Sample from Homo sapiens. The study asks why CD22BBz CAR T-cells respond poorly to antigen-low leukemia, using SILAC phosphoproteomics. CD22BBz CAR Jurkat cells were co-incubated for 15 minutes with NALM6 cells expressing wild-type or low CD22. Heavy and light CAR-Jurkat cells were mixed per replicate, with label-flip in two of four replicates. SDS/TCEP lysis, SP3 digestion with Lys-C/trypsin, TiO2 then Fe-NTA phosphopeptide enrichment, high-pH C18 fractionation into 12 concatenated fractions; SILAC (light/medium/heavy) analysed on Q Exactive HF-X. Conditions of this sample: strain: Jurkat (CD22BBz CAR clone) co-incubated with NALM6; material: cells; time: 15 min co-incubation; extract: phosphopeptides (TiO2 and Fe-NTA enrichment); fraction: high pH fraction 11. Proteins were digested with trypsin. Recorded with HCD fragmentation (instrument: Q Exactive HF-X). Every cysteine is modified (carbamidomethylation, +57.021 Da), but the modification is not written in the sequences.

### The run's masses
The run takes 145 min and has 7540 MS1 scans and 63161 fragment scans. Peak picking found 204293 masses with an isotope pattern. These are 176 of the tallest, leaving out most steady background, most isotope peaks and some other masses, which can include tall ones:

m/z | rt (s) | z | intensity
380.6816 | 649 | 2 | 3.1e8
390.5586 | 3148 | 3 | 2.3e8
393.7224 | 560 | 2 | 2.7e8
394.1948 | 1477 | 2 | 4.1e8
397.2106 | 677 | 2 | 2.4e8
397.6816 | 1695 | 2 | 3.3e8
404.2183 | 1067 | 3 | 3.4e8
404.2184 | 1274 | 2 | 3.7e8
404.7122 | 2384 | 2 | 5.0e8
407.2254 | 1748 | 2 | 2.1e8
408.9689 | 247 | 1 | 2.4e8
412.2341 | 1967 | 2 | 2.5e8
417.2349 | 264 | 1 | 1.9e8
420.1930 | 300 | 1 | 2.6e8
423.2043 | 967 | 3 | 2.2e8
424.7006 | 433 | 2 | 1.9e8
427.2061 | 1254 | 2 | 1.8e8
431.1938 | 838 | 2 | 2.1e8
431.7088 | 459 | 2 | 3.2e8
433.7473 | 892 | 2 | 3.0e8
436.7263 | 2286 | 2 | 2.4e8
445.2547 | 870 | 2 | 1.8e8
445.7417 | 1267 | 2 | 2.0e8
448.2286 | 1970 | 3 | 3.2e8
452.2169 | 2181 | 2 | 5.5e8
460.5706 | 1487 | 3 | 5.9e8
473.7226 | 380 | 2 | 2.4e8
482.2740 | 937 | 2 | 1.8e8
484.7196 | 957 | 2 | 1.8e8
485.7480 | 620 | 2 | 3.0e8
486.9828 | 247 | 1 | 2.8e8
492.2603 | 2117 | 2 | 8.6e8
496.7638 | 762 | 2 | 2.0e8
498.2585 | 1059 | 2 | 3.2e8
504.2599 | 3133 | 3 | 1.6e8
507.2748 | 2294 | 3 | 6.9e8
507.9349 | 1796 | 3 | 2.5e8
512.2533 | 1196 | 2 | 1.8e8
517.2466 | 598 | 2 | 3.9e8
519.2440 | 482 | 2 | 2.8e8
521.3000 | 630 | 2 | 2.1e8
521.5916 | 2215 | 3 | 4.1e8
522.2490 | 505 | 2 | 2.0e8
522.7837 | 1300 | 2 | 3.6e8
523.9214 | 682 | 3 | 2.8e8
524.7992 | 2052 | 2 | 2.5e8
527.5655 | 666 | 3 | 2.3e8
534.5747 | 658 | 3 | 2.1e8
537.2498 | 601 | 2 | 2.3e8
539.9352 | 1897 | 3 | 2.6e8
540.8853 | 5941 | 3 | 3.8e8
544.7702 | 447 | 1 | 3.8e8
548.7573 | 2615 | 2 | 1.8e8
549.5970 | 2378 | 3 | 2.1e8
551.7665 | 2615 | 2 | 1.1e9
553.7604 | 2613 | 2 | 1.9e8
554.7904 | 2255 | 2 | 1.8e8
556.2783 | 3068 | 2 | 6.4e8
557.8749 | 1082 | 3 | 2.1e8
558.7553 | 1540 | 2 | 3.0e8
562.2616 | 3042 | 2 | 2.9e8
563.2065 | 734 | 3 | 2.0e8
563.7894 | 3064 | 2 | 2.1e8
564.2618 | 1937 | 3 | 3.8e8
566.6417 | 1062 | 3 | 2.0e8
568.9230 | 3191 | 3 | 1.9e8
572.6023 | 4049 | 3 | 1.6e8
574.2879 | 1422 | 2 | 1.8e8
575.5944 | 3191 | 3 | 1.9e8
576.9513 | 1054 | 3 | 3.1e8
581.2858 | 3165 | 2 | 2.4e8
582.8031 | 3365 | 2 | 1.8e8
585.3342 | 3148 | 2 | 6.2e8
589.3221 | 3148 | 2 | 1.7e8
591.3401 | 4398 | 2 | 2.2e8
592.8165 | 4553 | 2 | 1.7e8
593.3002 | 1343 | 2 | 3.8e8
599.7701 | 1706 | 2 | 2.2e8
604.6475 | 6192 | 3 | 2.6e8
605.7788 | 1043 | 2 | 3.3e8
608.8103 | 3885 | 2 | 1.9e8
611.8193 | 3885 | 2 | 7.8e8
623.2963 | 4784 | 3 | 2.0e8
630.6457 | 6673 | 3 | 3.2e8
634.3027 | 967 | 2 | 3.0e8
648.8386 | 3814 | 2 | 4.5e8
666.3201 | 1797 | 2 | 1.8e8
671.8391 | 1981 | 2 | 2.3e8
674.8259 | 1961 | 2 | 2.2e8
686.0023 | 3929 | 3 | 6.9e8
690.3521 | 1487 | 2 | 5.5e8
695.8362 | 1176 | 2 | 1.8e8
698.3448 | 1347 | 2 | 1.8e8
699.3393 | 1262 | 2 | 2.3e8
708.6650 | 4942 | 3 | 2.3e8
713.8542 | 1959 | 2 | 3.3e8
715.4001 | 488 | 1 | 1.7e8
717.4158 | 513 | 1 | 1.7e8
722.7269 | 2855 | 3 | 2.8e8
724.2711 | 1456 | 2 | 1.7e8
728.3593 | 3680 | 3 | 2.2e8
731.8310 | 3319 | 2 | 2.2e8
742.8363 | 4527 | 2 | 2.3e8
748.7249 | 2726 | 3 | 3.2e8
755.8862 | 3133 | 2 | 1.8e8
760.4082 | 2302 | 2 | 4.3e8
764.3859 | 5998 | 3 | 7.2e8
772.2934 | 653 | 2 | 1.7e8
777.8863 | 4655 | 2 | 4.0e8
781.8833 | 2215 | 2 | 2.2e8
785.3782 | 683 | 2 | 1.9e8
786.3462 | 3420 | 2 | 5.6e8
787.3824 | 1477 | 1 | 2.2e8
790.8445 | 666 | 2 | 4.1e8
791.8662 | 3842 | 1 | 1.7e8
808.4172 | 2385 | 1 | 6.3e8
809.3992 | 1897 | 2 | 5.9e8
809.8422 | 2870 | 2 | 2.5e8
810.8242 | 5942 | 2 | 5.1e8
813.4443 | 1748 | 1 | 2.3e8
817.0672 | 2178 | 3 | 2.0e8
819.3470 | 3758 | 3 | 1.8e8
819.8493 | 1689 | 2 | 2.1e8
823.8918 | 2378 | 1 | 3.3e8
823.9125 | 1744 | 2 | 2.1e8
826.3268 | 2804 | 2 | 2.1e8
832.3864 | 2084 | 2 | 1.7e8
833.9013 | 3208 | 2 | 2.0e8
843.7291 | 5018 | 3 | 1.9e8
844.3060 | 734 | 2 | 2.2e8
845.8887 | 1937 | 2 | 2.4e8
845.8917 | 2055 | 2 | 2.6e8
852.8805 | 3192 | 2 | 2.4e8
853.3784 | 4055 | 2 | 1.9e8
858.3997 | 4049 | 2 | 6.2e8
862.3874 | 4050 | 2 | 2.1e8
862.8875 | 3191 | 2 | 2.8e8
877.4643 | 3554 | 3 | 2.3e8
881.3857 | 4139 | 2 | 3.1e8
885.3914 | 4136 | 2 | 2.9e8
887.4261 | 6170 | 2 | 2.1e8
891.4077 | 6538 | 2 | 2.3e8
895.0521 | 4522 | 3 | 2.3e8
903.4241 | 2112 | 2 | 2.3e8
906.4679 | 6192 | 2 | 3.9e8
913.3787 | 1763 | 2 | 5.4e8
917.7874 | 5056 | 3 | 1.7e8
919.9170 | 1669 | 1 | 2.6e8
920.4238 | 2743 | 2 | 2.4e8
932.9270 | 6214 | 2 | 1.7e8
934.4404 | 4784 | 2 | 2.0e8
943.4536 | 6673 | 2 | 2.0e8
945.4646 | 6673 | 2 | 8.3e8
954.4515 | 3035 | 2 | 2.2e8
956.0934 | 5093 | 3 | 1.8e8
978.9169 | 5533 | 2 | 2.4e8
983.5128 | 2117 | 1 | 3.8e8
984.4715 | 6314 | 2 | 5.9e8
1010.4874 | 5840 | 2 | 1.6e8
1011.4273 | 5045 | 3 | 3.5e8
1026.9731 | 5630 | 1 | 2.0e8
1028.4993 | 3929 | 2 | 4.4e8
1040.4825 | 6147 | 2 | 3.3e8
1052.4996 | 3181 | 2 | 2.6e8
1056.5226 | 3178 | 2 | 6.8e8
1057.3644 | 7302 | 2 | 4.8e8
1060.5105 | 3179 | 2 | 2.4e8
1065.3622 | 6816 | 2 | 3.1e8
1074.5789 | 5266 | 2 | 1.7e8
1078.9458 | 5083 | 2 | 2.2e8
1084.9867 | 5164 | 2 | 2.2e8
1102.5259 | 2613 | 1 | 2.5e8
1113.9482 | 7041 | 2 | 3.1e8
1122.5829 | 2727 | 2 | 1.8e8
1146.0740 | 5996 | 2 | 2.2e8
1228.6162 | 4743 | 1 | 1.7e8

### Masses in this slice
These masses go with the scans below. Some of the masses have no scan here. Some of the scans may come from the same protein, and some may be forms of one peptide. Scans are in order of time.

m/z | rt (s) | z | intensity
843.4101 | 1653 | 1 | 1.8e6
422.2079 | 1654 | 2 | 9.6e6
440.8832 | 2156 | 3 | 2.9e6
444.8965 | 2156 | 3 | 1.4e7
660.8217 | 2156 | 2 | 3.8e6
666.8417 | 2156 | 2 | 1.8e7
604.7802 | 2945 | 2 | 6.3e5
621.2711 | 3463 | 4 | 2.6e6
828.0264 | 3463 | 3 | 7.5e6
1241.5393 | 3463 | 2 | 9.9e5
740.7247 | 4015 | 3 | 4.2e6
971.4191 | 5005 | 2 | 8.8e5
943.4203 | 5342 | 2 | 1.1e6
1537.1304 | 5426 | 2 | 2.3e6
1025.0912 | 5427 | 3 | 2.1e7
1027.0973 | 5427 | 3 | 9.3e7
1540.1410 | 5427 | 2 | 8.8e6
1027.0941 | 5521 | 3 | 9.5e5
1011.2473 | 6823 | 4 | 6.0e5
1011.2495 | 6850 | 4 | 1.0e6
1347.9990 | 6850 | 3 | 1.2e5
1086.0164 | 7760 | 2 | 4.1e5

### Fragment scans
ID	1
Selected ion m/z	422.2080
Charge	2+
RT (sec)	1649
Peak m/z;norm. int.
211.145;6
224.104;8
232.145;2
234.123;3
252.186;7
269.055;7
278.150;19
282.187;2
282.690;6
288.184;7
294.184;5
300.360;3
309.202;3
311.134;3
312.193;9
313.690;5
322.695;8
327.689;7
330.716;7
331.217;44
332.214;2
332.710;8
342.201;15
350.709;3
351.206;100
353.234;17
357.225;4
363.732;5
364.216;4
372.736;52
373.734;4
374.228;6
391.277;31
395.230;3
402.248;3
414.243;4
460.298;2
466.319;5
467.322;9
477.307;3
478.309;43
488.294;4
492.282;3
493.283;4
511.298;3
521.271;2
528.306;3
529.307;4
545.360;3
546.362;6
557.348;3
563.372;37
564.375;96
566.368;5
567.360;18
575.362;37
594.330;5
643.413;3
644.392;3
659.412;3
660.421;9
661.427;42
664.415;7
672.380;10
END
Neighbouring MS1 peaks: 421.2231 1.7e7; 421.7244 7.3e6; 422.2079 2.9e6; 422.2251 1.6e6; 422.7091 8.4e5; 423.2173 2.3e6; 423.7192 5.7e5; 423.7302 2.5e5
Explained peaks:
391.277 y3+ +PIR[Label:13C(6)]
478.309 y4+ +S
575.362 y5+ +P
288.184 y5++
269.055 b2+ +TS[Phospho]
460.298 y4-H2O+
557.348 y5-H2O+
322.695 y6-H3PO4++
Suggested sequence: TS[Phospho]PSPIR[Label:13C(6)]
How sure: fairly high

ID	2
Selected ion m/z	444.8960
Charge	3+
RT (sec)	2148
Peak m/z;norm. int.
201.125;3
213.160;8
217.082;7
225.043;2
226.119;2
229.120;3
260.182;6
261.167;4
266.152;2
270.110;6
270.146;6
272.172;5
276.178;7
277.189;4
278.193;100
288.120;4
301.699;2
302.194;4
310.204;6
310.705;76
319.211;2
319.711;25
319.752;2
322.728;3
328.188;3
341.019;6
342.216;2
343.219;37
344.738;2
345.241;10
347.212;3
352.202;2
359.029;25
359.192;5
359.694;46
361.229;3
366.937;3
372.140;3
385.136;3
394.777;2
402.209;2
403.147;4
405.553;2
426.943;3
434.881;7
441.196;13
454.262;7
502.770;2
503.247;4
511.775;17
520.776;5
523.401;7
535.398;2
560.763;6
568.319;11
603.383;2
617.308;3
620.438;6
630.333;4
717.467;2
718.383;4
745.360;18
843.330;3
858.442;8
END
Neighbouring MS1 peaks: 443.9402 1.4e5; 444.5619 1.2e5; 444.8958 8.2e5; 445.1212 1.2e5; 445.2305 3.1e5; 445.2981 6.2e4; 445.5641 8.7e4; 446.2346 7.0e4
Explained peaks:
278.193 y2+ +PR[Label:13C(6)]
718.383 y5+ +PR[Label:13C(6)]T[Phospho]
359.694 y5++
503.247 y8++ +TAD
560.763 y9++ +D
617.308 y10++ +L
213.160 b2+ +VL
328.188 b3+ +D
260.182 y2-H2O+
261.167 y2-NH3+
361.229 y3-H3PO4+
441.196 y3-H2O+
310.705 y5-H3PO4++
454.262 y8-H3PO4++
511.775 y9-H3PO4++
568.319 y10-H3PO4++
201.125 LD-CO internal
217.082 DT internal
229.120 LD internal
270.110 DTA-H2O internal
288.120 DTA internal
403.147 DTAD internal
Suggested sequence: VLDTADPR[Label:13C(6)]T[Phospho]PR[Label:13C(6)]
How sure: high

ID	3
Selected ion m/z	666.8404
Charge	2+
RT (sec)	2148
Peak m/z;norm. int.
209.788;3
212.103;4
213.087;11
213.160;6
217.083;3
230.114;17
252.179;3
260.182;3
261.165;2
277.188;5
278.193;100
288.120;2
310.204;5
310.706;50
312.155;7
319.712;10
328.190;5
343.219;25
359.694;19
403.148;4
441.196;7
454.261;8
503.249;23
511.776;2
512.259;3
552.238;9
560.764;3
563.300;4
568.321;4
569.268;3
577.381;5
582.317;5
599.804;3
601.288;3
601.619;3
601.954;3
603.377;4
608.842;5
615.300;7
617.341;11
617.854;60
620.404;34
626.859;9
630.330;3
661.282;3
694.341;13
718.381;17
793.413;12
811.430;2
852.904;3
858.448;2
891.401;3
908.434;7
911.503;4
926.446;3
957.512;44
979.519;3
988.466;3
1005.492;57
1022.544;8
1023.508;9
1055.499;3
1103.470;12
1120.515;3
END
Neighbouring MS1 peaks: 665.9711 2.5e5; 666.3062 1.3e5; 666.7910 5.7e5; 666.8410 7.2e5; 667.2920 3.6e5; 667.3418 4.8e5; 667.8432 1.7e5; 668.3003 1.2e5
Same neutral mass as scan 2, at another charge and at about the same time. Shared peaks include that scan's b2+, b3+, y2+, y5+, y5++, y8++ and y9++.
Explained peaks:
278.193 y2+ +PR[Label:13C(6)]
718.381 y5+ +PR[Label:13C(6)]T[Phospho]
359.694 y5++
1005.492 y8+ +TAD
503.249 y8++
1120.515 y9+ +D
560.764 y9++
213.160 b2+ +VL
328.190 b3+ +D
615.300 b6+ +TAD
260.182 y2-H2O+
261.165 y2-NH3+
441.196 y3-H2O+
620.404 y5-H3PO4+
310.706 y5-H3PO4++
988.466 y8-NH3+
454.261 y8-H3PO4++
1022.544 y9-H3PO4+
511.776 y9-H3PO4++
568.321 y10-H3PO4++
694.341 b7-H2O+
957.512 b9-H3PO4+
617.854 parent-H3PO4++
213.087 DP internal
217.083 DT internal
288.120 DTA internal
403.148 DTAD internal
Suggested sequence: VLDTADPR[Label:13C(6)]T[Phospho]PR[Label:13C(6)]
How sure: high

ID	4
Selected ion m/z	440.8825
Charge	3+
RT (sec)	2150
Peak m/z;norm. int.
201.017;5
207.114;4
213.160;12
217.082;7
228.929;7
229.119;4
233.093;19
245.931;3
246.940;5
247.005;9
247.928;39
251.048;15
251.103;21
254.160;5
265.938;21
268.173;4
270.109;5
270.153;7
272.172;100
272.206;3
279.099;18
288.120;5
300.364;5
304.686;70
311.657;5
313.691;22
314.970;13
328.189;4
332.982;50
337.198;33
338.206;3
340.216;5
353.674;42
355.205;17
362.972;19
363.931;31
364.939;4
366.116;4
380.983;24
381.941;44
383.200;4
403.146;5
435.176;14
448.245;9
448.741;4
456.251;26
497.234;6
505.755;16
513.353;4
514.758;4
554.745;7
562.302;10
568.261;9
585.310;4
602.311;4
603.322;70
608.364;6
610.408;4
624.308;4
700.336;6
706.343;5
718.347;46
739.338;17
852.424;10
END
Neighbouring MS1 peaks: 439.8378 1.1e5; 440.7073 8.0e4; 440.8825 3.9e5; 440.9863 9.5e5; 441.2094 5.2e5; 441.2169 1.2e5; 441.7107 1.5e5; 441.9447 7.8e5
Compared with scan 2, the neutral mass is about 12.04 Da lighter. The peaks in common include scan 2's b2+ and b3+. Moved by the same mass, divided by the ion's charge: scan 2's y5+ to 706.343, y5++ to 353.674, y8++ to 497.234, y9++ to 554.745.
Explained peaks:
272.172 y2+ +PR
706.343 y5+ +PRT[Phospho]
353.674 y5++
497.234 y8++ +TAD
554.745 y9++ +D
213.160 b2+ +VL
328.189 b3+ +D
254.160 y2-H2O+
435.176 y3-H2O+
608.364 y5-H3PO4+
304.686 y5-H3PO4++
448.245 y8-H3PO4++
505.755 y9-H3PO4++
562.302 y10-H3PO4++
270.109 DTA-H2O internal
288.120 DTA internal
403.146 DTAD internal
Suggested sequence: VLDTADPRT[Phospho]PR
How sure: high

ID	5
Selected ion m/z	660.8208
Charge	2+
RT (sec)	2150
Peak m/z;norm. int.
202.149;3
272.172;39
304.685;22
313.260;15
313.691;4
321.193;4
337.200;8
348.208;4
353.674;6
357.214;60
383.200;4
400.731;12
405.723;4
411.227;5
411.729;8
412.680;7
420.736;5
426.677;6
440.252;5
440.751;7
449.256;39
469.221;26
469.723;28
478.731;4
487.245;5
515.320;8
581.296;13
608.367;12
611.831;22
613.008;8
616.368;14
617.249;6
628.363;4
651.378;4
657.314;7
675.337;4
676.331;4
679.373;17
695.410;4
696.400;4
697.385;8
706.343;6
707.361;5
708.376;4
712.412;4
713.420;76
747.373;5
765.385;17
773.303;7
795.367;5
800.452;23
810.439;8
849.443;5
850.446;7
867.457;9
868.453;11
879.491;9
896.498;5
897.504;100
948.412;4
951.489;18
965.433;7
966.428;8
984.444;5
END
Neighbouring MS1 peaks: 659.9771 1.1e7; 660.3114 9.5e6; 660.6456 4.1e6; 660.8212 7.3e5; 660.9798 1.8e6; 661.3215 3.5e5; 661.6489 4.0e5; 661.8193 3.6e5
Same neutral mass as scan 4, at another charge and at about the same time. The peaks in common include that scan's y2+, y5+ and y5++.
Explained peaks:
272.172 y2+ +PR
706.343 y5+ +PRT[Phospho]
353.674 y5++
868.453 b8+
608.367 y5-H3PO4+
304.685 y5-H3PO4++
411.227 b4-H2O+
850.446 b8-H2O+
951.489 b9-H3PO4+
611.831 parent-H3PO4++
Suggested sequence: VLDTADPRT[Phospho]PR
How sure: fairly high

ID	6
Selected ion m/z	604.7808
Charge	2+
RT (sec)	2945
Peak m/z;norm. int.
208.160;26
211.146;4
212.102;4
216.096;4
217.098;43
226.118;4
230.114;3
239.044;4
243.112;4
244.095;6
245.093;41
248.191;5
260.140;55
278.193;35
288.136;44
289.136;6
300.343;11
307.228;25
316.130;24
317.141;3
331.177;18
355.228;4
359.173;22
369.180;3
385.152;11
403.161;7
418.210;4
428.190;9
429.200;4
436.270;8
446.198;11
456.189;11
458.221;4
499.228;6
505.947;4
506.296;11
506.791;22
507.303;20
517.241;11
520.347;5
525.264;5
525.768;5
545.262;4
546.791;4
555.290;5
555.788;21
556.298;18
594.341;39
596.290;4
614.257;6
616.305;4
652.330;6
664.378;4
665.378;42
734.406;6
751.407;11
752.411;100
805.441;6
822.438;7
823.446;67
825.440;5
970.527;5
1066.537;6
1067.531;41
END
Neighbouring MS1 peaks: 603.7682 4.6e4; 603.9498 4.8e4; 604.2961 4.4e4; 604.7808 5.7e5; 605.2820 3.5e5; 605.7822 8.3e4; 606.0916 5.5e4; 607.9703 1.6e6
Explained peaks:
208.160 y2+ +GK[Label:2H(4)]
307.228 y3+ +V
436.270 y4+ +E
507.303 y5+ +A
594.341 y6+ +S
665.378 y7+ +A
752.411 y8+ +S
823.446 y9+ +A
970.527 y10+ +F
239.044 b2+ +AS[Phospho]
734.406 y8-H2O+
805.441 y9-H2O+
288.136 b3-H3PO4+
359.173 b4-H3PO4+
446.198 b5-H3PO4+
517.241 b6-H3PO4+
555.788 parent-H3PO4++
212.102 ASA-H2O internal
230.114 ASA internal
Suggested sequence: AS[Phospho]FASASAEVGK[Label:2H(4)]
How sure: high

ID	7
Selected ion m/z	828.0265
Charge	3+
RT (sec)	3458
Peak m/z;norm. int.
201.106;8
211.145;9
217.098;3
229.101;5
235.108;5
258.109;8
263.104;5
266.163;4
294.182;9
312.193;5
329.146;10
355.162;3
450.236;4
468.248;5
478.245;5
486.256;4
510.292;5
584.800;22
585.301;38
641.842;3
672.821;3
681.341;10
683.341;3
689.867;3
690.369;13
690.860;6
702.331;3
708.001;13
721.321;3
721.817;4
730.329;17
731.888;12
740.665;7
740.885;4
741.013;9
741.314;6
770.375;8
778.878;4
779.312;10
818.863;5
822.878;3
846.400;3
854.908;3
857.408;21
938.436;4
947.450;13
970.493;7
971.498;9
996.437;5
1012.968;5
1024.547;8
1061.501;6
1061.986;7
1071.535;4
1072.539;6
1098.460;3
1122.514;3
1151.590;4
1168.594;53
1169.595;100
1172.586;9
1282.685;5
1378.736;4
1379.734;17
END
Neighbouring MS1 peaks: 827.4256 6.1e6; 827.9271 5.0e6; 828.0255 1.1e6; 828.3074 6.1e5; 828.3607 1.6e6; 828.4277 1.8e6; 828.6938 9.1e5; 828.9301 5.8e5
Explained peaks:
266.163 y2+ +DK[Label:2H(4)]
478.245 y4+ +PD
1122.514 y9+
996.437 y17++
263.104 b2+ +FD
1024.547 y9-H3PO4+
854.908 y15-H3PO4++
947.450 y17-H3PO4++
1012.968 y18-H3PO4++
1061.501 y19-H3PO4++
235.108 a2+
Suggested sequence: FDPMGQQTCSAHPAR[Label:13C(6)]FS[Phospho]PDDK[Label:2H(4)]
How sure: fairly high

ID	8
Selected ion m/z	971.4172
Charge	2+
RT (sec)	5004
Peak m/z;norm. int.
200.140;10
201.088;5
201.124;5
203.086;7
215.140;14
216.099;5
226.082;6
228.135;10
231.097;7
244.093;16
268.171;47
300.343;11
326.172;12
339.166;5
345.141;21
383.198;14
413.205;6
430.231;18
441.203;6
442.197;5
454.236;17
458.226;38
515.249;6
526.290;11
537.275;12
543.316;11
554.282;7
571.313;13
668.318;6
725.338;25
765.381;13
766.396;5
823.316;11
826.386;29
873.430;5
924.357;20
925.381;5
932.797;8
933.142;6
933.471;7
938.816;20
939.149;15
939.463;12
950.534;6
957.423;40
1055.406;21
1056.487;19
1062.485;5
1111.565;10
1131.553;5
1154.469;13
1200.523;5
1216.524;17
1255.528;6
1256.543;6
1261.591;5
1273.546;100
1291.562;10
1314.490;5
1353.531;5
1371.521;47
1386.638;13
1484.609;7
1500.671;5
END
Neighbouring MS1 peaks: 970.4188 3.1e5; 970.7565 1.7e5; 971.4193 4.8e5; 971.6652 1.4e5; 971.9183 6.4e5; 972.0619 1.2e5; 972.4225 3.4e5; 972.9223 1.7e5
Explained peaks:
268.171 y2+ +SR[Label:13C(6)]
383.198 y3+ +D
454.236 y4+ +A
823.316 y7+ +GMT[Phospho]
924.357 y8+ +T
1055.406 y9+ +M
1154.469 y10+ +V
1314.490 y11+ +C
1371.521 y12+ +G
1484.609 y13+ +I
215.140 b2+ +IT
458.226 b4+ +EN
571.313 b5+ +I
537.275 y5-H3PO4+
668.318 y6-H3PO4+
725.338 y7-H3PO4+
826.386 y8-H3PO4+
957.423 y9-H3PO4+
1056.487 y10-H3PO4+
1216.524 y11-H3PO4+
1273.546 y12-H3PO4+
1353.531 y12-H2O+
1386.638 y13-H3PO4+
1500.671 y14-H3PO4+
326.172 b3-H2O+
441.203 b4-NH3+
554.282 b5-NH3+
430.231 a4+
543.316 a5+
200.140 NI-CO internal
216.099 EN-CO internal
226.082 EN-H2O internal
228.135 NI internal
231.097 TE internal
244.093 EN internal
345.141 TEN internal
Suggested sequence: ITENIGCVMTGMT[Phospho]ADSR[Label:13C(6)]
How sure: high

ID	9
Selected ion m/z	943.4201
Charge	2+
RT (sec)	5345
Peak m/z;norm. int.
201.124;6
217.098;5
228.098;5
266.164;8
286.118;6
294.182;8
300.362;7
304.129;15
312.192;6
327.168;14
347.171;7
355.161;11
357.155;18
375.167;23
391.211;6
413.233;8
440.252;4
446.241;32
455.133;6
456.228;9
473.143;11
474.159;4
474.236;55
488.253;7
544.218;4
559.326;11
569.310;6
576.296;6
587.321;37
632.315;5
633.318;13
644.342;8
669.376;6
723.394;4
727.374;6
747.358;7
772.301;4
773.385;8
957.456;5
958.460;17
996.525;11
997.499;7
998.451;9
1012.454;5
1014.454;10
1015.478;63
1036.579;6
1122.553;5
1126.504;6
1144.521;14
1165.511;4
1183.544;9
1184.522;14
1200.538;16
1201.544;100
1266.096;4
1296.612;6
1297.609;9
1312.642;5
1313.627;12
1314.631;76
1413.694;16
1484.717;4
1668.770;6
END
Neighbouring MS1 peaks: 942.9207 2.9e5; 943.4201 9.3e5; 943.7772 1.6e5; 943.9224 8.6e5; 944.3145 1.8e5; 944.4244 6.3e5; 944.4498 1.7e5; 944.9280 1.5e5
Explained peaks:
266.164 y2+ +DK[Label:2H(4)]
413.233 y3+ +F
576.296 y4+ +Y
633.318 y5+ +G
747.358 y6+ +N
958.460 y8+ +PN
1015.478 y9+ +G
1144.521 y10+ +E
1201.544 y11+ +G
1314.631 y12+ +L
1413.694 y13+ +V
473.143 b4+
998.451 y9-NH3+
1126.504 y10-H2O+
1184.522 y11-NH3+
1296.612 y12-H2O+
1297.609 y12-NH3+
217.098 b2-H3PO4+
304.129 b3-H3PO4+
375.167 b4-H3PO4+
455.133 b4-H2O+
474.236 b5-H3PO4+
587.321 b6-H3PO4+
644.342 b7-H3PO4+
773.385 b8-H3PO4+
Suggested sequence: FS[Phospho]SAVLGEGPNNGYFDK[Label:2H(4)]
How sure: fairly high
Lower-ranked matches: FSS[Phospho]AVLGEGPNNGYFDK[Label:2H(4)] - very low
Same sequence; the site is what is uncertain.

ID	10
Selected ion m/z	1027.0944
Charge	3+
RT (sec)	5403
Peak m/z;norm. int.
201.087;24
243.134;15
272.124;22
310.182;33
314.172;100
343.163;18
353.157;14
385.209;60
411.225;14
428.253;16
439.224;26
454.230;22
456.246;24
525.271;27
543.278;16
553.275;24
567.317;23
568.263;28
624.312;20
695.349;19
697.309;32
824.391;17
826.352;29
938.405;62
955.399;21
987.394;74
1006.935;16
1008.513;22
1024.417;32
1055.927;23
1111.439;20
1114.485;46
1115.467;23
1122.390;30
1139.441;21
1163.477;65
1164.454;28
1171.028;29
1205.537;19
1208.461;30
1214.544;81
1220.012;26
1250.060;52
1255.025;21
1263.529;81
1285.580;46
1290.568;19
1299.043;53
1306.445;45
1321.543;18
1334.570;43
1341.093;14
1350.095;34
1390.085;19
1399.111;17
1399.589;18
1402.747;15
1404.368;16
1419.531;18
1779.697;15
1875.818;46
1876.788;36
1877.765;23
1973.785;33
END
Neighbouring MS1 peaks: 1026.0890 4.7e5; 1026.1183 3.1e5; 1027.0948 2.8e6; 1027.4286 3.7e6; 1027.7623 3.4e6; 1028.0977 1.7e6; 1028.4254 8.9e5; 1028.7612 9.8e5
Explained peaks:
310.182 y2+ +ER[Label:13C(6)]
439.224 y3+ +E
568.263 y4+ +E
697.309 y5+ +E
826.352 y6+ +E
955.399 y7+ +E
1122.390 y8+ +S[Phospho]
314.172 b3+ +ALE
385.209 b4+ +A
456.246 b5+ +A
543.278 b6+ +S
1008.513 b10+
1402.747 b14+
1024.417 y8-H3PO4+
1139.441 y9-H3PO4+
1306.445 y10-H3PO4+
1419.531 y11-H3PO4+
1973.785 y16-H3PO4+
987.394 y16-H3PO4++
1055.927 y17-H3PO4++
1163.477 y19-H3PO4++
1220.012 y20-H3PO4++
1263.529 y21-H3PO4++
1299.043 y22-H3PO4++
1334.570 y23-H3PO4++
525.271 b6-H2O+
428.253 a5+
201.087 EA internal
243.134 LE internal
272.124 EAA internal
353.157 SQH internal
Suggested sequence: ALEAASLSQHPPSLCIS[Phospho]DS[Phospho]EEEEEER[Label:13C(6)]
How sure: high

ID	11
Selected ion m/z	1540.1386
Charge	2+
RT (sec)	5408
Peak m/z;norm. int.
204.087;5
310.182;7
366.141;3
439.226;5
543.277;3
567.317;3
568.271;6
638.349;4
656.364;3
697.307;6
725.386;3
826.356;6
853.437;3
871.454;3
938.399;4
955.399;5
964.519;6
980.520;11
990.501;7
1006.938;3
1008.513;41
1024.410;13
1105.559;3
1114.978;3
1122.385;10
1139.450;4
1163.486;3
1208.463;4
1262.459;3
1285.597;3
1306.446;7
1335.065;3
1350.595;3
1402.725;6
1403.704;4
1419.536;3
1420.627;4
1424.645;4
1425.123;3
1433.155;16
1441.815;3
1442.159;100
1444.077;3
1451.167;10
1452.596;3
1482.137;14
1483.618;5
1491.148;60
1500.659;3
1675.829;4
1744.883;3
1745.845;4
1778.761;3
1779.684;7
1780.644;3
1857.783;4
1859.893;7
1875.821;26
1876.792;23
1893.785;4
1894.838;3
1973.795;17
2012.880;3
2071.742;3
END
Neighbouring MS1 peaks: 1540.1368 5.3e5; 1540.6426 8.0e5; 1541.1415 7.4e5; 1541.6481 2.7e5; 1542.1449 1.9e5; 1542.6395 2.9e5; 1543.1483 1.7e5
The same neutral mass as scan 10, in a different charge state and at about the same time. The peaks in common include that scan's b14+, y2+, y3+, y4+, y5+, y6+, y7+ and y8+.
Explained peaks:
310.182 y2+ +ER[Label:13C(6)]
439.226 y3+ +E
568.271 y4+ +E
697.307 y5+ +E
826.356 y6+ +E
955.399 y7+ +E
1122.385 y8+ +S[Phospho]
2071.742 y16+
543.277 b6+
656.364 b7+ +L
871.454 b9+ +SQ
1008.513 b10+ +H
1105.559 b11+ +P
1402.725 b14+ +PSL
1675.829 b16+ +CI
1024.410 y8-H3PO4+
1139.450 y9-H3PO4+
1306.446 y10-H3PO4+
1419.536 y11-H3PO4+
1779.684 y14-H3PO4+
1973.795 y16-H3PO4+
1163.486 y19-H3PO4++
638.349 b7-H2O+
725.386 b8-H2O+
853.437 b9-H2O+
990.501 b10-H2O+
1744.883 b17-H3PO4+
1859.893 b18-H3PO4+
980.520 a10+
1491.148 parent-H3PO4++
Suggested sequence: ALEAASLSQHPPSLCIS[Phospho]DS[Phospho]EEEEEER[Label:13C(6)]
How sure: high

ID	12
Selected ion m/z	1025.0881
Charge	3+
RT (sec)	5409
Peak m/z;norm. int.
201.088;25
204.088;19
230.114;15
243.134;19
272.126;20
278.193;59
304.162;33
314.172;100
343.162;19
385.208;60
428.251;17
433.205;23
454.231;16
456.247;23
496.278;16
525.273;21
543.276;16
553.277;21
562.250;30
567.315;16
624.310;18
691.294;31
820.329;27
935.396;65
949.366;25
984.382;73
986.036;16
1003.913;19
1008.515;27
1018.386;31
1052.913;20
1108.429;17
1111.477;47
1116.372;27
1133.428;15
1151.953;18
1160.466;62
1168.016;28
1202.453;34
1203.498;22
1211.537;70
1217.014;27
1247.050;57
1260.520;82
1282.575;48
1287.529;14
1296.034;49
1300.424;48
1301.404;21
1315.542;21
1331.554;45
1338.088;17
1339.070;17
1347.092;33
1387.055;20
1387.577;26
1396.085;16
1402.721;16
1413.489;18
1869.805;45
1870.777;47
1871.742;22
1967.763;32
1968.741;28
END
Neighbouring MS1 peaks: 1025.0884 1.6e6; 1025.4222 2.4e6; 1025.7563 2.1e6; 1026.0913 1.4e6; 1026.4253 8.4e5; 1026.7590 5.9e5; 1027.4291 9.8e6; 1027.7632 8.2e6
Against scan 10, this peptide measures about 6.02 Da lighter. Shared peaks include scan 10's b3+, b4+, b5+, b6+, b10+ and b14+. Moved by the same mass: scan 10's y2+ to 304.162, y3+ to 433.205, y4+ to 562.250, y5+ to 691.294, y6+ to 820.329.
Explained peaks:
304.162 y2+ +ER
433.205 y3+ +E
562.250 y4+ +E
691.294 y5+ +E
820.329 y6+ +E
949.366 y7+ +E
1116.372 y8+ +S[Phospho]
314.172 b3+ +ALE
385.208 b4+ +A
456.247 b5+ +A
543.276 b6+ +S
1008.515 b10+
553.277 b11++ +P
1402.721 b14+ +PSL
1018.386 y8-H3PO4+
1133.428 y9-H3PO4+
1300.424 y10-H3PO4+
1413.489 y11-H3PO4+
1967.763 y16-H3PO4+
984.382 y16-H3PO4++
1052.913 y17-H3PO4++
1160.466 y19-H3PO4++
1217.014 y20-H3PO4++
1260.520 y21-H3PO4++
1296.034 y22-H3PO4++
1331.554 y23-H3PO4++
1396.085 y24-H3PO4++
525.273 b6-H2O+
428.251 a5+
201.088 EA internal
230.114 AAS internal
243.134 LE internal
272.126 EAA internal
Suggested sequence: ALEAASLSQHPPSLCIS[Phospho]DS[Phospho]EEEEEER
How sure: high

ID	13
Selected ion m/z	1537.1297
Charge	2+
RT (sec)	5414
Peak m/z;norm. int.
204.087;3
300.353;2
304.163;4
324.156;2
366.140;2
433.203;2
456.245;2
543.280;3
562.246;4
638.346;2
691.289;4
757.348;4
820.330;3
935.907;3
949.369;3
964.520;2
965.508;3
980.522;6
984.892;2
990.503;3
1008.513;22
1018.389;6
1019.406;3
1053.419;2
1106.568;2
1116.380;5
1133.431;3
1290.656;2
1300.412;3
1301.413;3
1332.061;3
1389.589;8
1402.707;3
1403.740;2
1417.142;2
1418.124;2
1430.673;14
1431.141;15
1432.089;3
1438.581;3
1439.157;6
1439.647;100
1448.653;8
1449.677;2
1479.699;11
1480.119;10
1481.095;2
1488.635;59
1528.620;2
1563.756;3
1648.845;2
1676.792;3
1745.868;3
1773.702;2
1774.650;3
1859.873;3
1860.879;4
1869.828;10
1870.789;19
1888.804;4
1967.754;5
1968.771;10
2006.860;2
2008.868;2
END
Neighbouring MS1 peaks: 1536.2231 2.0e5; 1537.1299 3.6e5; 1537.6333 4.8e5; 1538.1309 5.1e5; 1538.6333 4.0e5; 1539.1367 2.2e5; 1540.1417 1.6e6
Same neutral mass as scan 12, at another charge and at about the same time. Shared peaks include scan 12's b10+, y2+, y3+, y4+, y5+, y6+, y7+ and y8+.
Explained peaks:
304.163 y2+ +ER
433.203 y3+ +E
562.246 y4+ +E
691.289 y5+ +E
820.330 y6+ +E
949.369 y7+ +E
1116.380 y8+ +S[Phospho]
456.245 b5+
543.280 b6+ +S
1008.513 b10+
1018.389 y8-H3PO4+
1133.431 y9-H3PO4+
1300.412 y10-H3PO4+
1967.754 y16-H3PO4+
638.346 b7-H2O+
990.503 b10-H2O+
1859.873 b18-H3PO4+
980.522 a10+
1528.620 parent-NH3++
1301.413 y10-H3PO4+ 13C
1860.879 b18-H3PO4+ 13C
1968.771 y16-H3PO4+ 13C
Suggested sequence: ALEAASLSQHPPSLCIS[Phospho]DS[Phospho]EEEEEER
How sure: low
Lower-ranked matches: ALEAASLSQHPPS[Phospho]LCISDS[Phospho]EEEEEER - very low
Same sequence; the site is what is uncertain.

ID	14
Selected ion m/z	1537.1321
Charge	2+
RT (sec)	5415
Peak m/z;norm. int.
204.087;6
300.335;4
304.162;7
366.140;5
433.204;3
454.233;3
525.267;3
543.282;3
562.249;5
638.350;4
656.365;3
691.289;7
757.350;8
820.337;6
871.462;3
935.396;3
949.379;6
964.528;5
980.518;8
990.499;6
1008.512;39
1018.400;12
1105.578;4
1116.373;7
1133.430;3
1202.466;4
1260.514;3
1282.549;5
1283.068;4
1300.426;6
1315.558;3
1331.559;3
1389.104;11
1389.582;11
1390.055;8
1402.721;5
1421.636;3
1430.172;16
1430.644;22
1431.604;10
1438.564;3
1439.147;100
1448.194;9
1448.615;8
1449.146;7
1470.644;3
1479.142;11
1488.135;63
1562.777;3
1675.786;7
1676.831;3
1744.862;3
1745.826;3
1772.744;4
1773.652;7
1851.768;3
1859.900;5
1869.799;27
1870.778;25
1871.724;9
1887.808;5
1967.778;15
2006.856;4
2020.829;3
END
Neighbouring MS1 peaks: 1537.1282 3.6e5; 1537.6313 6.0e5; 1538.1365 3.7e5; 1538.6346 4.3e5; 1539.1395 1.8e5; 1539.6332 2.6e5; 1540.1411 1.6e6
The same neutral mass as scan 12, in a different charge state and at about the same time. The peaks in common include scan 12's b14+, y2+, y3+, y4+, y5+, y6+, y7+ and y8+.
Explained peaks:
304.162 y2+ +ER
433.204 y3+ +E
562.249 y4+ +E
691.289 y5+ +E
820.337 y6+ +E
949.379 y7+ +E
1116.373 y8+ +S[Phospho]
543.282 b6+
656.365 b7+ +L
871.462 b9+ +SQ
1008.512 b10+ +H
1105.578 b11+ +P
1402.721 b14+ +PSL
1562.777 b15+ +C
1018.400 y8-H3PO4+
1133.430 y9-H3PO4+
1300.426 y10-H3PO4+
1773.652 y14-H3PO4+
1967.778 y16-H3PO4+
1260.514 y21-H3PO4++
1331.559 y23-H3PO4++
525.267 b6-H2O+
638.350 b7-H2O+
990.499 b10-H2O+
1744.862 b17-H3PO4+
1859.900 b18-H3PO4+
980.518 a10+
1488.135 parent-H3PO4++
Suggested sequence: ALEAASLSQHPPSLCIS[Phospho]DS[Phospho]EEEEEER
How sure: high

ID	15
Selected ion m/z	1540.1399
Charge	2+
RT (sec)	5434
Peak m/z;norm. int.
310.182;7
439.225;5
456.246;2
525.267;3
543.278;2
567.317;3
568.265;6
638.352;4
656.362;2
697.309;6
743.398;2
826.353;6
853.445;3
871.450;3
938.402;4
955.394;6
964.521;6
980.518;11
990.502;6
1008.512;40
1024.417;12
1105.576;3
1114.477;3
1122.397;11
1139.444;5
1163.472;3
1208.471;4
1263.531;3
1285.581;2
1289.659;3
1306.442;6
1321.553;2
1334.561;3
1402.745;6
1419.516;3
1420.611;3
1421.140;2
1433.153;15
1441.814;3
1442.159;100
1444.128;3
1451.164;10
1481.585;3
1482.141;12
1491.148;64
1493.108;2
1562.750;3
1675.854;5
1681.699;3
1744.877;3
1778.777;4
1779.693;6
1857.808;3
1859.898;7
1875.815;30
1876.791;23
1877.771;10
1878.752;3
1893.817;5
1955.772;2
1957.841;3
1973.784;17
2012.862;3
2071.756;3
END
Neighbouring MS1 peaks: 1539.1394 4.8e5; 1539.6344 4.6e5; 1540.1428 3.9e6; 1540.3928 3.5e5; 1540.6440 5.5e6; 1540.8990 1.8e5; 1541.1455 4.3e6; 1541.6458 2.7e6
Same precursor as scan 11 and at about the same time. The peaks in common include scan 11's y2+, y3+, y4+, y5+, y6+, y7+, y8+ and y16+.
Explained peaks:
310.182 y2+ +ER[Label:13C(6)]
439.225 y3+ +E
568.265 y4+ +E
697.309 y5+ +E
826.353 y6+ +E
955.394 y7+ +E
1122.397 y8+ +S[Phospho]
2071.756 y16+
456.246 b5+
543.278 b6+ +S
656.362 b7+ +L
743.398 b8+ +S
871.450 b9+ +Q
1008.512 b10+ +H
1105.576 b11+ +P
1289.659 b13+ +PS
1402.745 b14+ +L
1562.750 b15+ +C
1675.854 b16+ +I
1024.417 y8-H3PO4+
1139.444 y9-H3PO4+
1306.442 y10-H3PO4+
1419.516 y11-H3PO4+
1779.693 y14-H3PO4+
1973.784 y16-H3PO4+
1163.472 y19-H3PO4++
1263.531 y21-H3PO4++
1334.561 y23-H3PO4++
525.267 b6-H2O+
638.352 b7-H2O+
853.445 b9-H2O+
990.502 b10-H2O+
1744.877 b17-H3PO4+
1859.898 b18-H3PO4+
980.518 a10+
1491.148 parent-H3PO4++
Suggested sequence: ALEAASLSQHPPSLCIS[Phospho]DS[Phospho]EEEEEER[Label:13C(6)]
How sure: high

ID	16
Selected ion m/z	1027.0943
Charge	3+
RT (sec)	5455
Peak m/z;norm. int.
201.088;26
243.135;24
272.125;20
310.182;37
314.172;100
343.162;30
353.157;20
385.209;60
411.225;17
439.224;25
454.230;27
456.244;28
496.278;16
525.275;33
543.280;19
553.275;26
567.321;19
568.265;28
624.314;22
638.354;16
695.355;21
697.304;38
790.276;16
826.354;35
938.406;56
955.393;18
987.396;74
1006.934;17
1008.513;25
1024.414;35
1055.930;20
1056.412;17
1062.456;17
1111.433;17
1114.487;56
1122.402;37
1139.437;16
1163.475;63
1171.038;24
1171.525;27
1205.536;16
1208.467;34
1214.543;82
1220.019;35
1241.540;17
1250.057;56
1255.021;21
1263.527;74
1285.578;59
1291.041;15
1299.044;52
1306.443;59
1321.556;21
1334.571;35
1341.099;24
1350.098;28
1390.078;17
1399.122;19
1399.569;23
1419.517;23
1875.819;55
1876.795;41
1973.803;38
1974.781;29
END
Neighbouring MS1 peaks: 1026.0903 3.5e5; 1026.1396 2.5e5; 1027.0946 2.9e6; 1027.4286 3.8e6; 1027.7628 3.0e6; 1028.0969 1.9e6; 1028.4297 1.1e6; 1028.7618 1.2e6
The same precursor as scan 10. Recurring here: that scan's b10+, y2+, y3+, y4+, y5+, y6+, y7+ and y8+.
Explained peaks:
310.182 y2+ +ER[Label:13C(6)]
439.224 y3+ +E
568.265 y4+ +E
697.304 y5+ +E
826.354 y6+ +E
955.393 y7+ +E
1122.402 y8+ +S[Phospho]
314.172 b3+ +ALE
385.209 b4+ +A
456.244 b5+ +A
543.280 b6+ +S
1008.513 b10+
553.275 b11++ +P
1024.414 y8-H3PO4+
1139.437 y9-H3PO4+
1306.443 y10-H3PO4+
1419.517 y11-H3PO4+
790.276 y12-H3PO4++
1973.803 y16-H3PO4+
987.396 y16-H3PO4++
1055.930 y17-H3PO4++
1163.475 y19-H3PO4++
1220.019 y20-H3PO4++
1263.527 y21-H3PO4++
1299.044 y22-H3PO4++
1334.571 y23-H3PO4++
525.275 b6-H2O+
638.354 b7-H2O+
201.088 EA internal
243.135 LE internal
272.125 EAA internal
353.157 SQH internal
Suggested sequence: ALEAASLSQHPPSLCIS[Phospho]DS[Phospho]EEEEEER[Label:13C(6)]
How sure: high

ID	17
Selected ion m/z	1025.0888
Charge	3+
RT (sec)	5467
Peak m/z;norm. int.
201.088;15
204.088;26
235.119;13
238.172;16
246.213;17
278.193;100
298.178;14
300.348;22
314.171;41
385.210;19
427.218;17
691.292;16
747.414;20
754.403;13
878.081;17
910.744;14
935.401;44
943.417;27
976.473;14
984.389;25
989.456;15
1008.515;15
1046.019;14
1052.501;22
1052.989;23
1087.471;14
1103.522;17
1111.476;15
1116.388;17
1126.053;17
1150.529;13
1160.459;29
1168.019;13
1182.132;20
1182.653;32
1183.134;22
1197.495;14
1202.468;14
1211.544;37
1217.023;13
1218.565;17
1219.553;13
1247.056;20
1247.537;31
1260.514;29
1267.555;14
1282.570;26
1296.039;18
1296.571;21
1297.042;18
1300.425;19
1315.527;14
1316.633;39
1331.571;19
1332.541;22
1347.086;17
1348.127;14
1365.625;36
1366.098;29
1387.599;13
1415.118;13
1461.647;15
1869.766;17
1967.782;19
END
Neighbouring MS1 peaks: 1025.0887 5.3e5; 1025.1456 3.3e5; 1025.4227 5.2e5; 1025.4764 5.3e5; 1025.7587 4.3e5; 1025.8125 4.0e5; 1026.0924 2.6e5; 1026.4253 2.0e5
The same precursor as scan 12. The peaks in common include that scan's b3+, b4+, b10+, y5+ and y8+.
Explained peaks:
691.292 y5+
1116.388 y8+ +S[Phospho]EE
314.171 b3+ +ALE
385.210 b4+ +A
1008.515 b10+
1300.425 y10-H3PO4+
1967.782 y16-H3PO4+
984.389 y16-H3PO4++
1160.459 y19-H3PO4++
1260.514 y21-H3PO4++
1296.039 y22-H3PO4++
298.178 PSL internal
Suggested sequence: ALEAASLSQHPPSLCIS[Phospho]DS[Phospho]EEEEEER
How sure: fairly high

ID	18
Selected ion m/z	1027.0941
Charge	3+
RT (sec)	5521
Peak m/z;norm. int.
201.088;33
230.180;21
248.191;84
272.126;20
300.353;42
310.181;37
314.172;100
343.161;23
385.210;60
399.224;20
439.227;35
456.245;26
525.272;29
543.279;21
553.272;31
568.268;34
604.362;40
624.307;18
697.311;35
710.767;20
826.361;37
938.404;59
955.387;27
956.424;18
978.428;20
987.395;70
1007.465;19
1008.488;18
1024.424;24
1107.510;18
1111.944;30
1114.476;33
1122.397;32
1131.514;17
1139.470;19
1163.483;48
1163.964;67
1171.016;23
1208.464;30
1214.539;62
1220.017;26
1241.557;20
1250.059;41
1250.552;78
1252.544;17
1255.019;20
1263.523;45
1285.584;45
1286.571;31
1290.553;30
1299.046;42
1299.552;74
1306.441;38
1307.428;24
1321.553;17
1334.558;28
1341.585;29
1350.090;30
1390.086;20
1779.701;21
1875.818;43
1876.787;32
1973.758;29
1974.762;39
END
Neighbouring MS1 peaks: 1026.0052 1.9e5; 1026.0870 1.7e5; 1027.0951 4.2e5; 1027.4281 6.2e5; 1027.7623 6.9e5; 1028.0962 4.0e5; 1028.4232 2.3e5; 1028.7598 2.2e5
Same precursor as scan 16. Recurring here: that scan's b6+, y2+, y3+, y4+, y5+, y6+, y7+ and y8+.
Explained peaks:
310.181 y2+ +ER[Label:13C(6)]
439.227 y3+ +E
568.268 y4+ +E
697.311 y5+ +E
826.361 y6+ +E
955.387 y7+ +E
1122.397 y8+ +S[Phospho]
314.172 b3+ +ALE
385.210 b4+ +A
456.245 b5+ +A
543.279 b6+ +S
1024.424 y8-H3PO4+
1306.441 y10-H3PO4+
1779.701 y14-H3PO4+
1973.758 y16-H3PO4+
987.395 y16-H3PO4++
1163.483 y19-H3PO4++
1220.017 y20-H3PO4++
1263.523 y21-H3PO4++
1299.046 y22-H3PO4++
1334.558 y23-H3PO4++
525.272 b6-H2O+
272.126 EAA internal
1299.552 y22-H3PO4++ 13C
1974.762 y16-H3PO4+ 13C
Suggested sequence: ALEAASLSQHPPSLCIS[Phospho]DS[Phospho]EEEEEER[Label:13C(6)]
How sure: fairly high

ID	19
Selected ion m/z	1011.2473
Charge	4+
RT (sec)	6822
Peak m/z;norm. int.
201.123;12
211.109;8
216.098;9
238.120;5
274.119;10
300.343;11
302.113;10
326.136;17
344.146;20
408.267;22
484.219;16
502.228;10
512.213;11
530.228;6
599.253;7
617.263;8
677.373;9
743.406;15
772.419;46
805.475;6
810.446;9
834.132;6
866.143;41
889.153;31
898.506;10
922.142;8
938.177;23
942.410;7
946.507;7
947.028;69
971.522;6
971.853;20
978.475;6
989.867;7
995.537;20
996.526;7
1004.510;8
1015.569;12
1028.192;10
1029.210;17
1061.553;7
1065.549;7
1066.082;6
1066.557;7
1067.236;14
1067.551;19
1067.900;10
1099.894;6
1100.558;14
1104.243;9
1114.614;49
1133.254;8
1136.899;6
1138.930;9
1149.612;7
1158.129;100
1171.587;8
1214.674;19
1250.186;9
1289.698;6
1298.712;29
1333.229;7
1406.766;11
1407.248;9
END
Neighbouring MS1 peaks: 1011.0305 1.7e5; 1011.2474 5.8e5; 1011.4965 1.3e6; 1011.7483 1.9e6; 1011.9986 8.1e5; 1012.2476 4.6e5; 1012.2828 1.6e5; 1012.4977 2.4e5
Explained peaks:
408.267 y3+ +LNR[Label:13C(6)]
1065.549 y9+
805.475 y14++
898.506 y16++ +GE
947.028 y17++ +P
1015.569 y18++ +H
677.373 y18+++
1066.082 y19++ +T
1114.614 y20++ +P
743.406 y20+++
1158.129 y21++ +S
772.419 y21+++
1214.674 y22++ +I
1250.186 y23++ +A
1298.712 y24++ +P
866.143 y24+++
1004.510 y27+++ +TFS[Phospho]
1028.192 y28+++ +A
1099.894 y30+++ +NT
1171.587 y32+++ +SQ
344.146 b3+ +EVD
530.228 b4+ +W
617.263 b5+ +S
1149.612 y21-NH3++
1289.698 y24-H2O++
1333.229 y25-H3PO4++
1406.766 y26-H3PO4++
211.109 b2-H2O+
326.136 b3-H2O+
512.213 b4-H2O+
599.253 b5-H2O+
942.410 b8-H2O+
201.123 a2+
502.228 a4+
216.098 SQ internal
274.119 WS internal
302.113 DW internal
1066.557 y9+ 13C
Suggested sequence: EVDWSQNTATFS[Phospho]PAISPTHPGEGLVLR[Label:13C(6)]PLCTADLNR[Label:13C(6)]
How sure: fairly high

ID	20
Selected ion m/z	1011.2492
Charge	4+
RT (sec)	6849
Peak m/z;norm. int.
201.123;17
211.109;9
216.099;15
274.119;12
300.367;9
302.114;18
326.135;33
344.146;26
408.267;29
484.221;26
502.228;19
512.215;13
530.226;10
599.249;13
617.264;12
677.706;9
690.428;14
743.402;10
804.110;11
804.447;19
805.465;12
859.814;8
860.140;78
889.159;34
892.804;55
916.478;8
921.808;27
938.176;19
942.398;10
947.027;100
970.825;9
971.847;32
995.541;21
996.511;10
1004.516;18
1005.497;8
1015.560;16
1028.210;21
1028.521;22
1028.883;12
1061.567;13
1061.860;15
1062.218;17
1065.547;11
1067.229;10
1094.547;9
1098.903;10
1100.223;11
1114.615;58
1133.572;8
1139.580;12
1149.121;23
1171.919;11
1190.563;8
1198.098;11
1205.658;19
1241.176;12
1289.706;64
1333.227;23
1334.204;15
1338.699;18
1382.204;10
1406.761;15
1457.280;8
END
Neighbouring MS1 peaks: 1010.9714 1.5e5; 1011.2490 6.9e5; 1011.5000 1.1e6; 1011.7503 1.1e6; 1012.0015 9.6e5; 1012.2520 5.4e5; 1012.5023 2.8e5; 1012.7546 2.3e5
Same precursor as scan 19 and at about the same time. A modification may sit on another residue here, which would move the fragments between the two sites. Recurring here: scan 19's y9+, y14++, y17++, y18++, y20++, y20+++, y27+++ and y28+++.
Explained peaks:
408.267 y3+ +LNR[Label:13C(6)]
1065.547 y9+
805.465 y14++
947.027 y17++ +PGE
1015.560 y18++ +H
1114.615 y20++ +PT
743.402 y20+++
1198.098 y21++ +S[Phospho]
1338.699 y24++ +PAI
892.804 y24+++
1382.204 y25++ +S
921.808 y25+++
970.825 y26+++ +F
1004.516 y27+++ +T
1028.210 y28+++ +A
1061.860 y29+++ +T
344.146 b3+ +EVD
530.226 b4+ +W
617.264 b5+ +S
1149.121 y21-H3PO4++
1205.658 y22-H3PO4++
1241.176 y23-H3PO4++
1289.706 y24-H3PO4++
1333.227 y25-H3PO4++
1406.761 y26-H3PO4++
1457.280 y27-H3PO4++
211.109 b2-H2O+
326.135 b3-H2O+
512.215 b4-H2O+
599.249 b5-H2O+
942.398 b8-H2O+
201.123 a2+
502.228 a4+
216.099 SQ internal
274.119 WS internal
302.114 DW internal
Suggested sequence: EVDWSQNTATFSPAIS[Phospho]PTHPGEGLVLR[Label:13C(6)]PLCTADLNR[Label:13C(6)]
How sure: high

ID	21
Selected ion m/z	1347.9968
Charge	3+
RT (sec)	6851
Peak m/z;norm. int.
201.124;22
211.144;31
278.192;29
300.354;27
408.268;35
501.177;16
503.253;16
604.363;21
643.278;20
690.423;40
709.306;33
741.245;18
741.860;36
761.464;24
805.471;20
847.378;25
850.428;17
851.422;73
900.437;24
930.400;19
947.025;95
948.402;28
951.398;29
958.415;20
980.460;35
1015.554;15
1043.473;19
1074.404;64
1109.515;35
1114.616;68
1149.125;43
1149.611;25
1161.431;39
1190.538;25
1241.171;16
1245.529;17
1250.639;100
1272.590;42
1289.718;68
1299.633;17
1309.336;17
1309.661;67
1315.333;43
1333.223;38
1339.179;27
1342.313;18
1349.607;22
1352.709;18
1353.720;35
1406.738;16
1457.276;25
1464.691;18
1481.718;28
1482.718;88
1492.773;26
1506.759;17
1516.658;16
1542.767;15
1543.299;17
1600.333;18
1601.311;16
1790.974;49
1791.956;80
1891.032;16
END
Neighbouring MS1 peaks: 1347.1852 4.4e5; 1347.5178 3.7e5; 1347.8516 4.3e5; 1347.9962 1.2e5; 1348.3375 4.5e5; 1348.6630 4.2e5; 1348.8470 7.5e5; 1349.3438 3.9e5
Same neutral mass as scan 20, at another charge and at about the same time. Shared peaks include that scan's y3+, y14++, y17++, y18++ and y20++.
Explained peaks:
408.268 y3+ +LNR[Label:13C(6)]
805.471 y14++
947.025 y17++ +PGE
1015.554 y18++ +H
1114.616 y20++ +PT
1245.529 b23++
1149.125 y21-H3PO4++
1241.171 y23-H3PO4++
1289.718 y24-H3PO4++
1333.223 y25-H3PO4++
1406.738 y26-H3PO4++
1457.276 y27-H3PO4++
1492.773 y28-H3PO4++
1543.299 y29-H3PO4++
1600.333 y30-H3PO4++
1516.658 b14-H2O+
201.124 a2+
1315.333 parent-H3PO4+++
1342.313 parent-NH3+++
Suggested sequence: EVDWSQNTATFSPAIS[Phospho]PTHPGEGLVLR[Label:13C(6)]PLCTADLNR[Label:13C(6)]
How sure: fairly high

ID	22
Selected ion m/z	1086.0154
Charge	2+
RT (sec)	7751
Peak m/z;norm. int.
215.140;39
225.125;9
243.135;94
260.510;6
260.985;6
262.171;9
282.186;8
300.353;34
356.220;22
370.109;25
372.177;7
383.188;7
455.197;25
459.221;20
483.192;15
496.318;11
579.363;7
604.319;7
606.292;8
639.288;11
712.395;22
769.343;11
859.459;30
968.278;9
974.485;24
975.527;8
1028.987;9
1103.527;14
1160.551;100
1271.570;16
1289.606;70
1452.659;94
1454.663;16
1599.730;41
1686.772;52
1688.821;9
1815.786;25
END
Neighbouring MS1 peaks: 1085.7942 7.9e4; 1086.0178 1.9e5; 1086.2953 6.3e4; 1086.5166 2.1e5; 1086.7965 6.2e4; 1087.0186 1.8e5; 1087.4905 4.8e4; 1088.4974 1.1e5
Explained peaks:
282.186 y2+ +TR[Label:13C(6)]
496.318 y4+ +TL
712.395 y6+ +SE
859.459 y7+ +F
974.485 y8+ +D
1103.527 y9+ +E
1160.551 y10+ +G
1289.606 y11+ +E
1452.659 y12+ +Y
1599.730 y13+ +F
1686.772 y14+ +S
1815.786 y15+ +E
243.135 b2+ +IE
356.220 b3+ +I
1271.570 y11-H2O+
225.125 b2-H2O+
215.140 a2+
372.177 EIE internal
Suggested sequence: IEIESFYEGEDFSETLTR[Label:13C(6)]
How sure: high

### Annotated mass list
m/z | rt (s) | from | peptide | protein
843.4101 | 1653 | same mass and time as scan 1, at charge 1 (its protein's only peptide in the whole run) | TS[Phospho]PSPIR[Label:13C(6)] | KAT6B (rests on one peptide)
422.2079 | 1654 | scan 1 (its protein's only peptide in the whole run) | TS[Phospho]PSPIR[Label:13C(6)] | KAT6B (rests on one peptide)
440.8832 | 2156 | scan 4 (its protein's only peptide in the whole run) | VLDTADPRT[Phospho]PR | CENPT (rests on one peptide)
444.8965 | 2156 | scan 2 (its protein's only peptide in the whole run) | VLDTADPR[Label:13C(6)]T[Phospho]PR[Label:13C(6)] | CENPT (rests on one peptide)
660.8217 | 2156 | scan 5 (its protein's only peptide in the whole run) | VLDTADPRT[Phospho]PR | CENPT (rests on one peptide)
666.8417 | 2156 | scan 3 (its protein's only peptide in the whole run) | VLDTADPR[Label:13C(6)]T[Phospho]PR[Label:13C(6)] | CENPT (rests on one peptide)
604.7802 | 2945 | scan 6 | AS[Phospho]FASASAEVGK[Label:2H(4)] | RRP8
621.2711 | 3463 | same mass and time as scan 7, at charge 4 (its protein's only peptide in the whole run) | FDPMGQQTCSAHPAR[Label:13C(6)]FS[Phospho]PDDK[Label:2H(4)] | NOP10 (rests on one peptide)
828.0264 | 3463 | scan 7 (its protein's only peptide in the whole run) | FDPMGQQTCSAHPAR[Label:13C(6)]FS[Phospho]PDDK[Label:2H(4)] | NOP10 (rests on one peptide)
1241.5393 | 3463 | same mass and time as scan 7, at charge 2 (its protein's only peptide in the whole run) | FDPMGQQTCSAHPAR[Label:13C(6)]FS[Phospho]PDDK[Label:2H(4)] | NOP10 (rests on one peptide)
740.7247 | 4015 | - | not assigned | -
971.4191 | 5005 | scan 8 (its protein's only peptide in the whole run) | ITENIGCVMTGMT[Phospho]ADSR[Label:13C(6)] | PSMA6 (rests on one peptide)
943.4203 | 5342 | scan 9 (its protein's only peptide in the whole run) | FS[Phospho]SAVLGEGPNNGYFDK[Label:2H(4)] (site uncertain) | FBXL4 (rests on one peptide)
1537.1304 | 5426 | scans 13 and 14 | ALEAASLSQHPPSLCIS[Phospho]DS[Phospho]EEEEEER | RRP8
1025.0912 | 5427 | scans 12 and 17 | ALEAASLSQHPPSLCIS[Phospho]DS[Phospho]EEEEEER | RRP8
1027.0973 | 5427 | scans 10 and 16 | ALEAASLSQHPPSLCIS[Phospho]DS[Phospho]EEEEEER[Label:13C(6)] | RRP8
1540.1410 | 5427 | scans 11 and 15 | ALEAASLSQHPPSLCIS[Phospho]DS[Phospho]EEEEEER[Label:13C(6)] | RRP8
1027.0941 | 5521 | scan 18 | ALEAASLSQHPPSLCIS[Phospho]DS[Phospho]EEEEEER[Label:13C(6)] | RRP8
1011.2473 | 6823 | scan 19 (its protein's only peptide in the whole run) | EVDWSQNTATFS[Phospho]PAISPTHPGEGLVLR[Label:13C(6)]PLCTADLNR[Label:13C(6)] | GNPNAT1 (rests on one peptide)
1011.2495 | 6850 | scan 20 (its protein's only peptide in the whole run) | EVDWSQNTATFSPAIS[Phospho]PTHPGEGLVLR[Label:13C(6)]PLCTADLNR[Label:13C(6)] | GNPNAT1 (rests on one peptide)
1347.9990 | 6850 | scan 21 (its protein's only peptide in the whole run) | EVDWSQNTATFSPAIS[Phospho]PTHPGEGLVLR[Label:13C(6)]PLCTADLNR[Label:13C(6)] | GNPNAT1 (rests on one peptide)
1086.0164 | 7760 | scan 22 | IEIESFYEGEDFSETLTR[Label:13C(6)] | HSPA5

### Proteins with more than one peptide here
- Scans 6, 10, 11, 12, 13, 14, 15, 16, 17 and 18: 2 peptides of Ribosomal RNA-processing protein 8 (RRP8, O43159). These scans cover residues 46-71 and 79-90 of its 456 residues.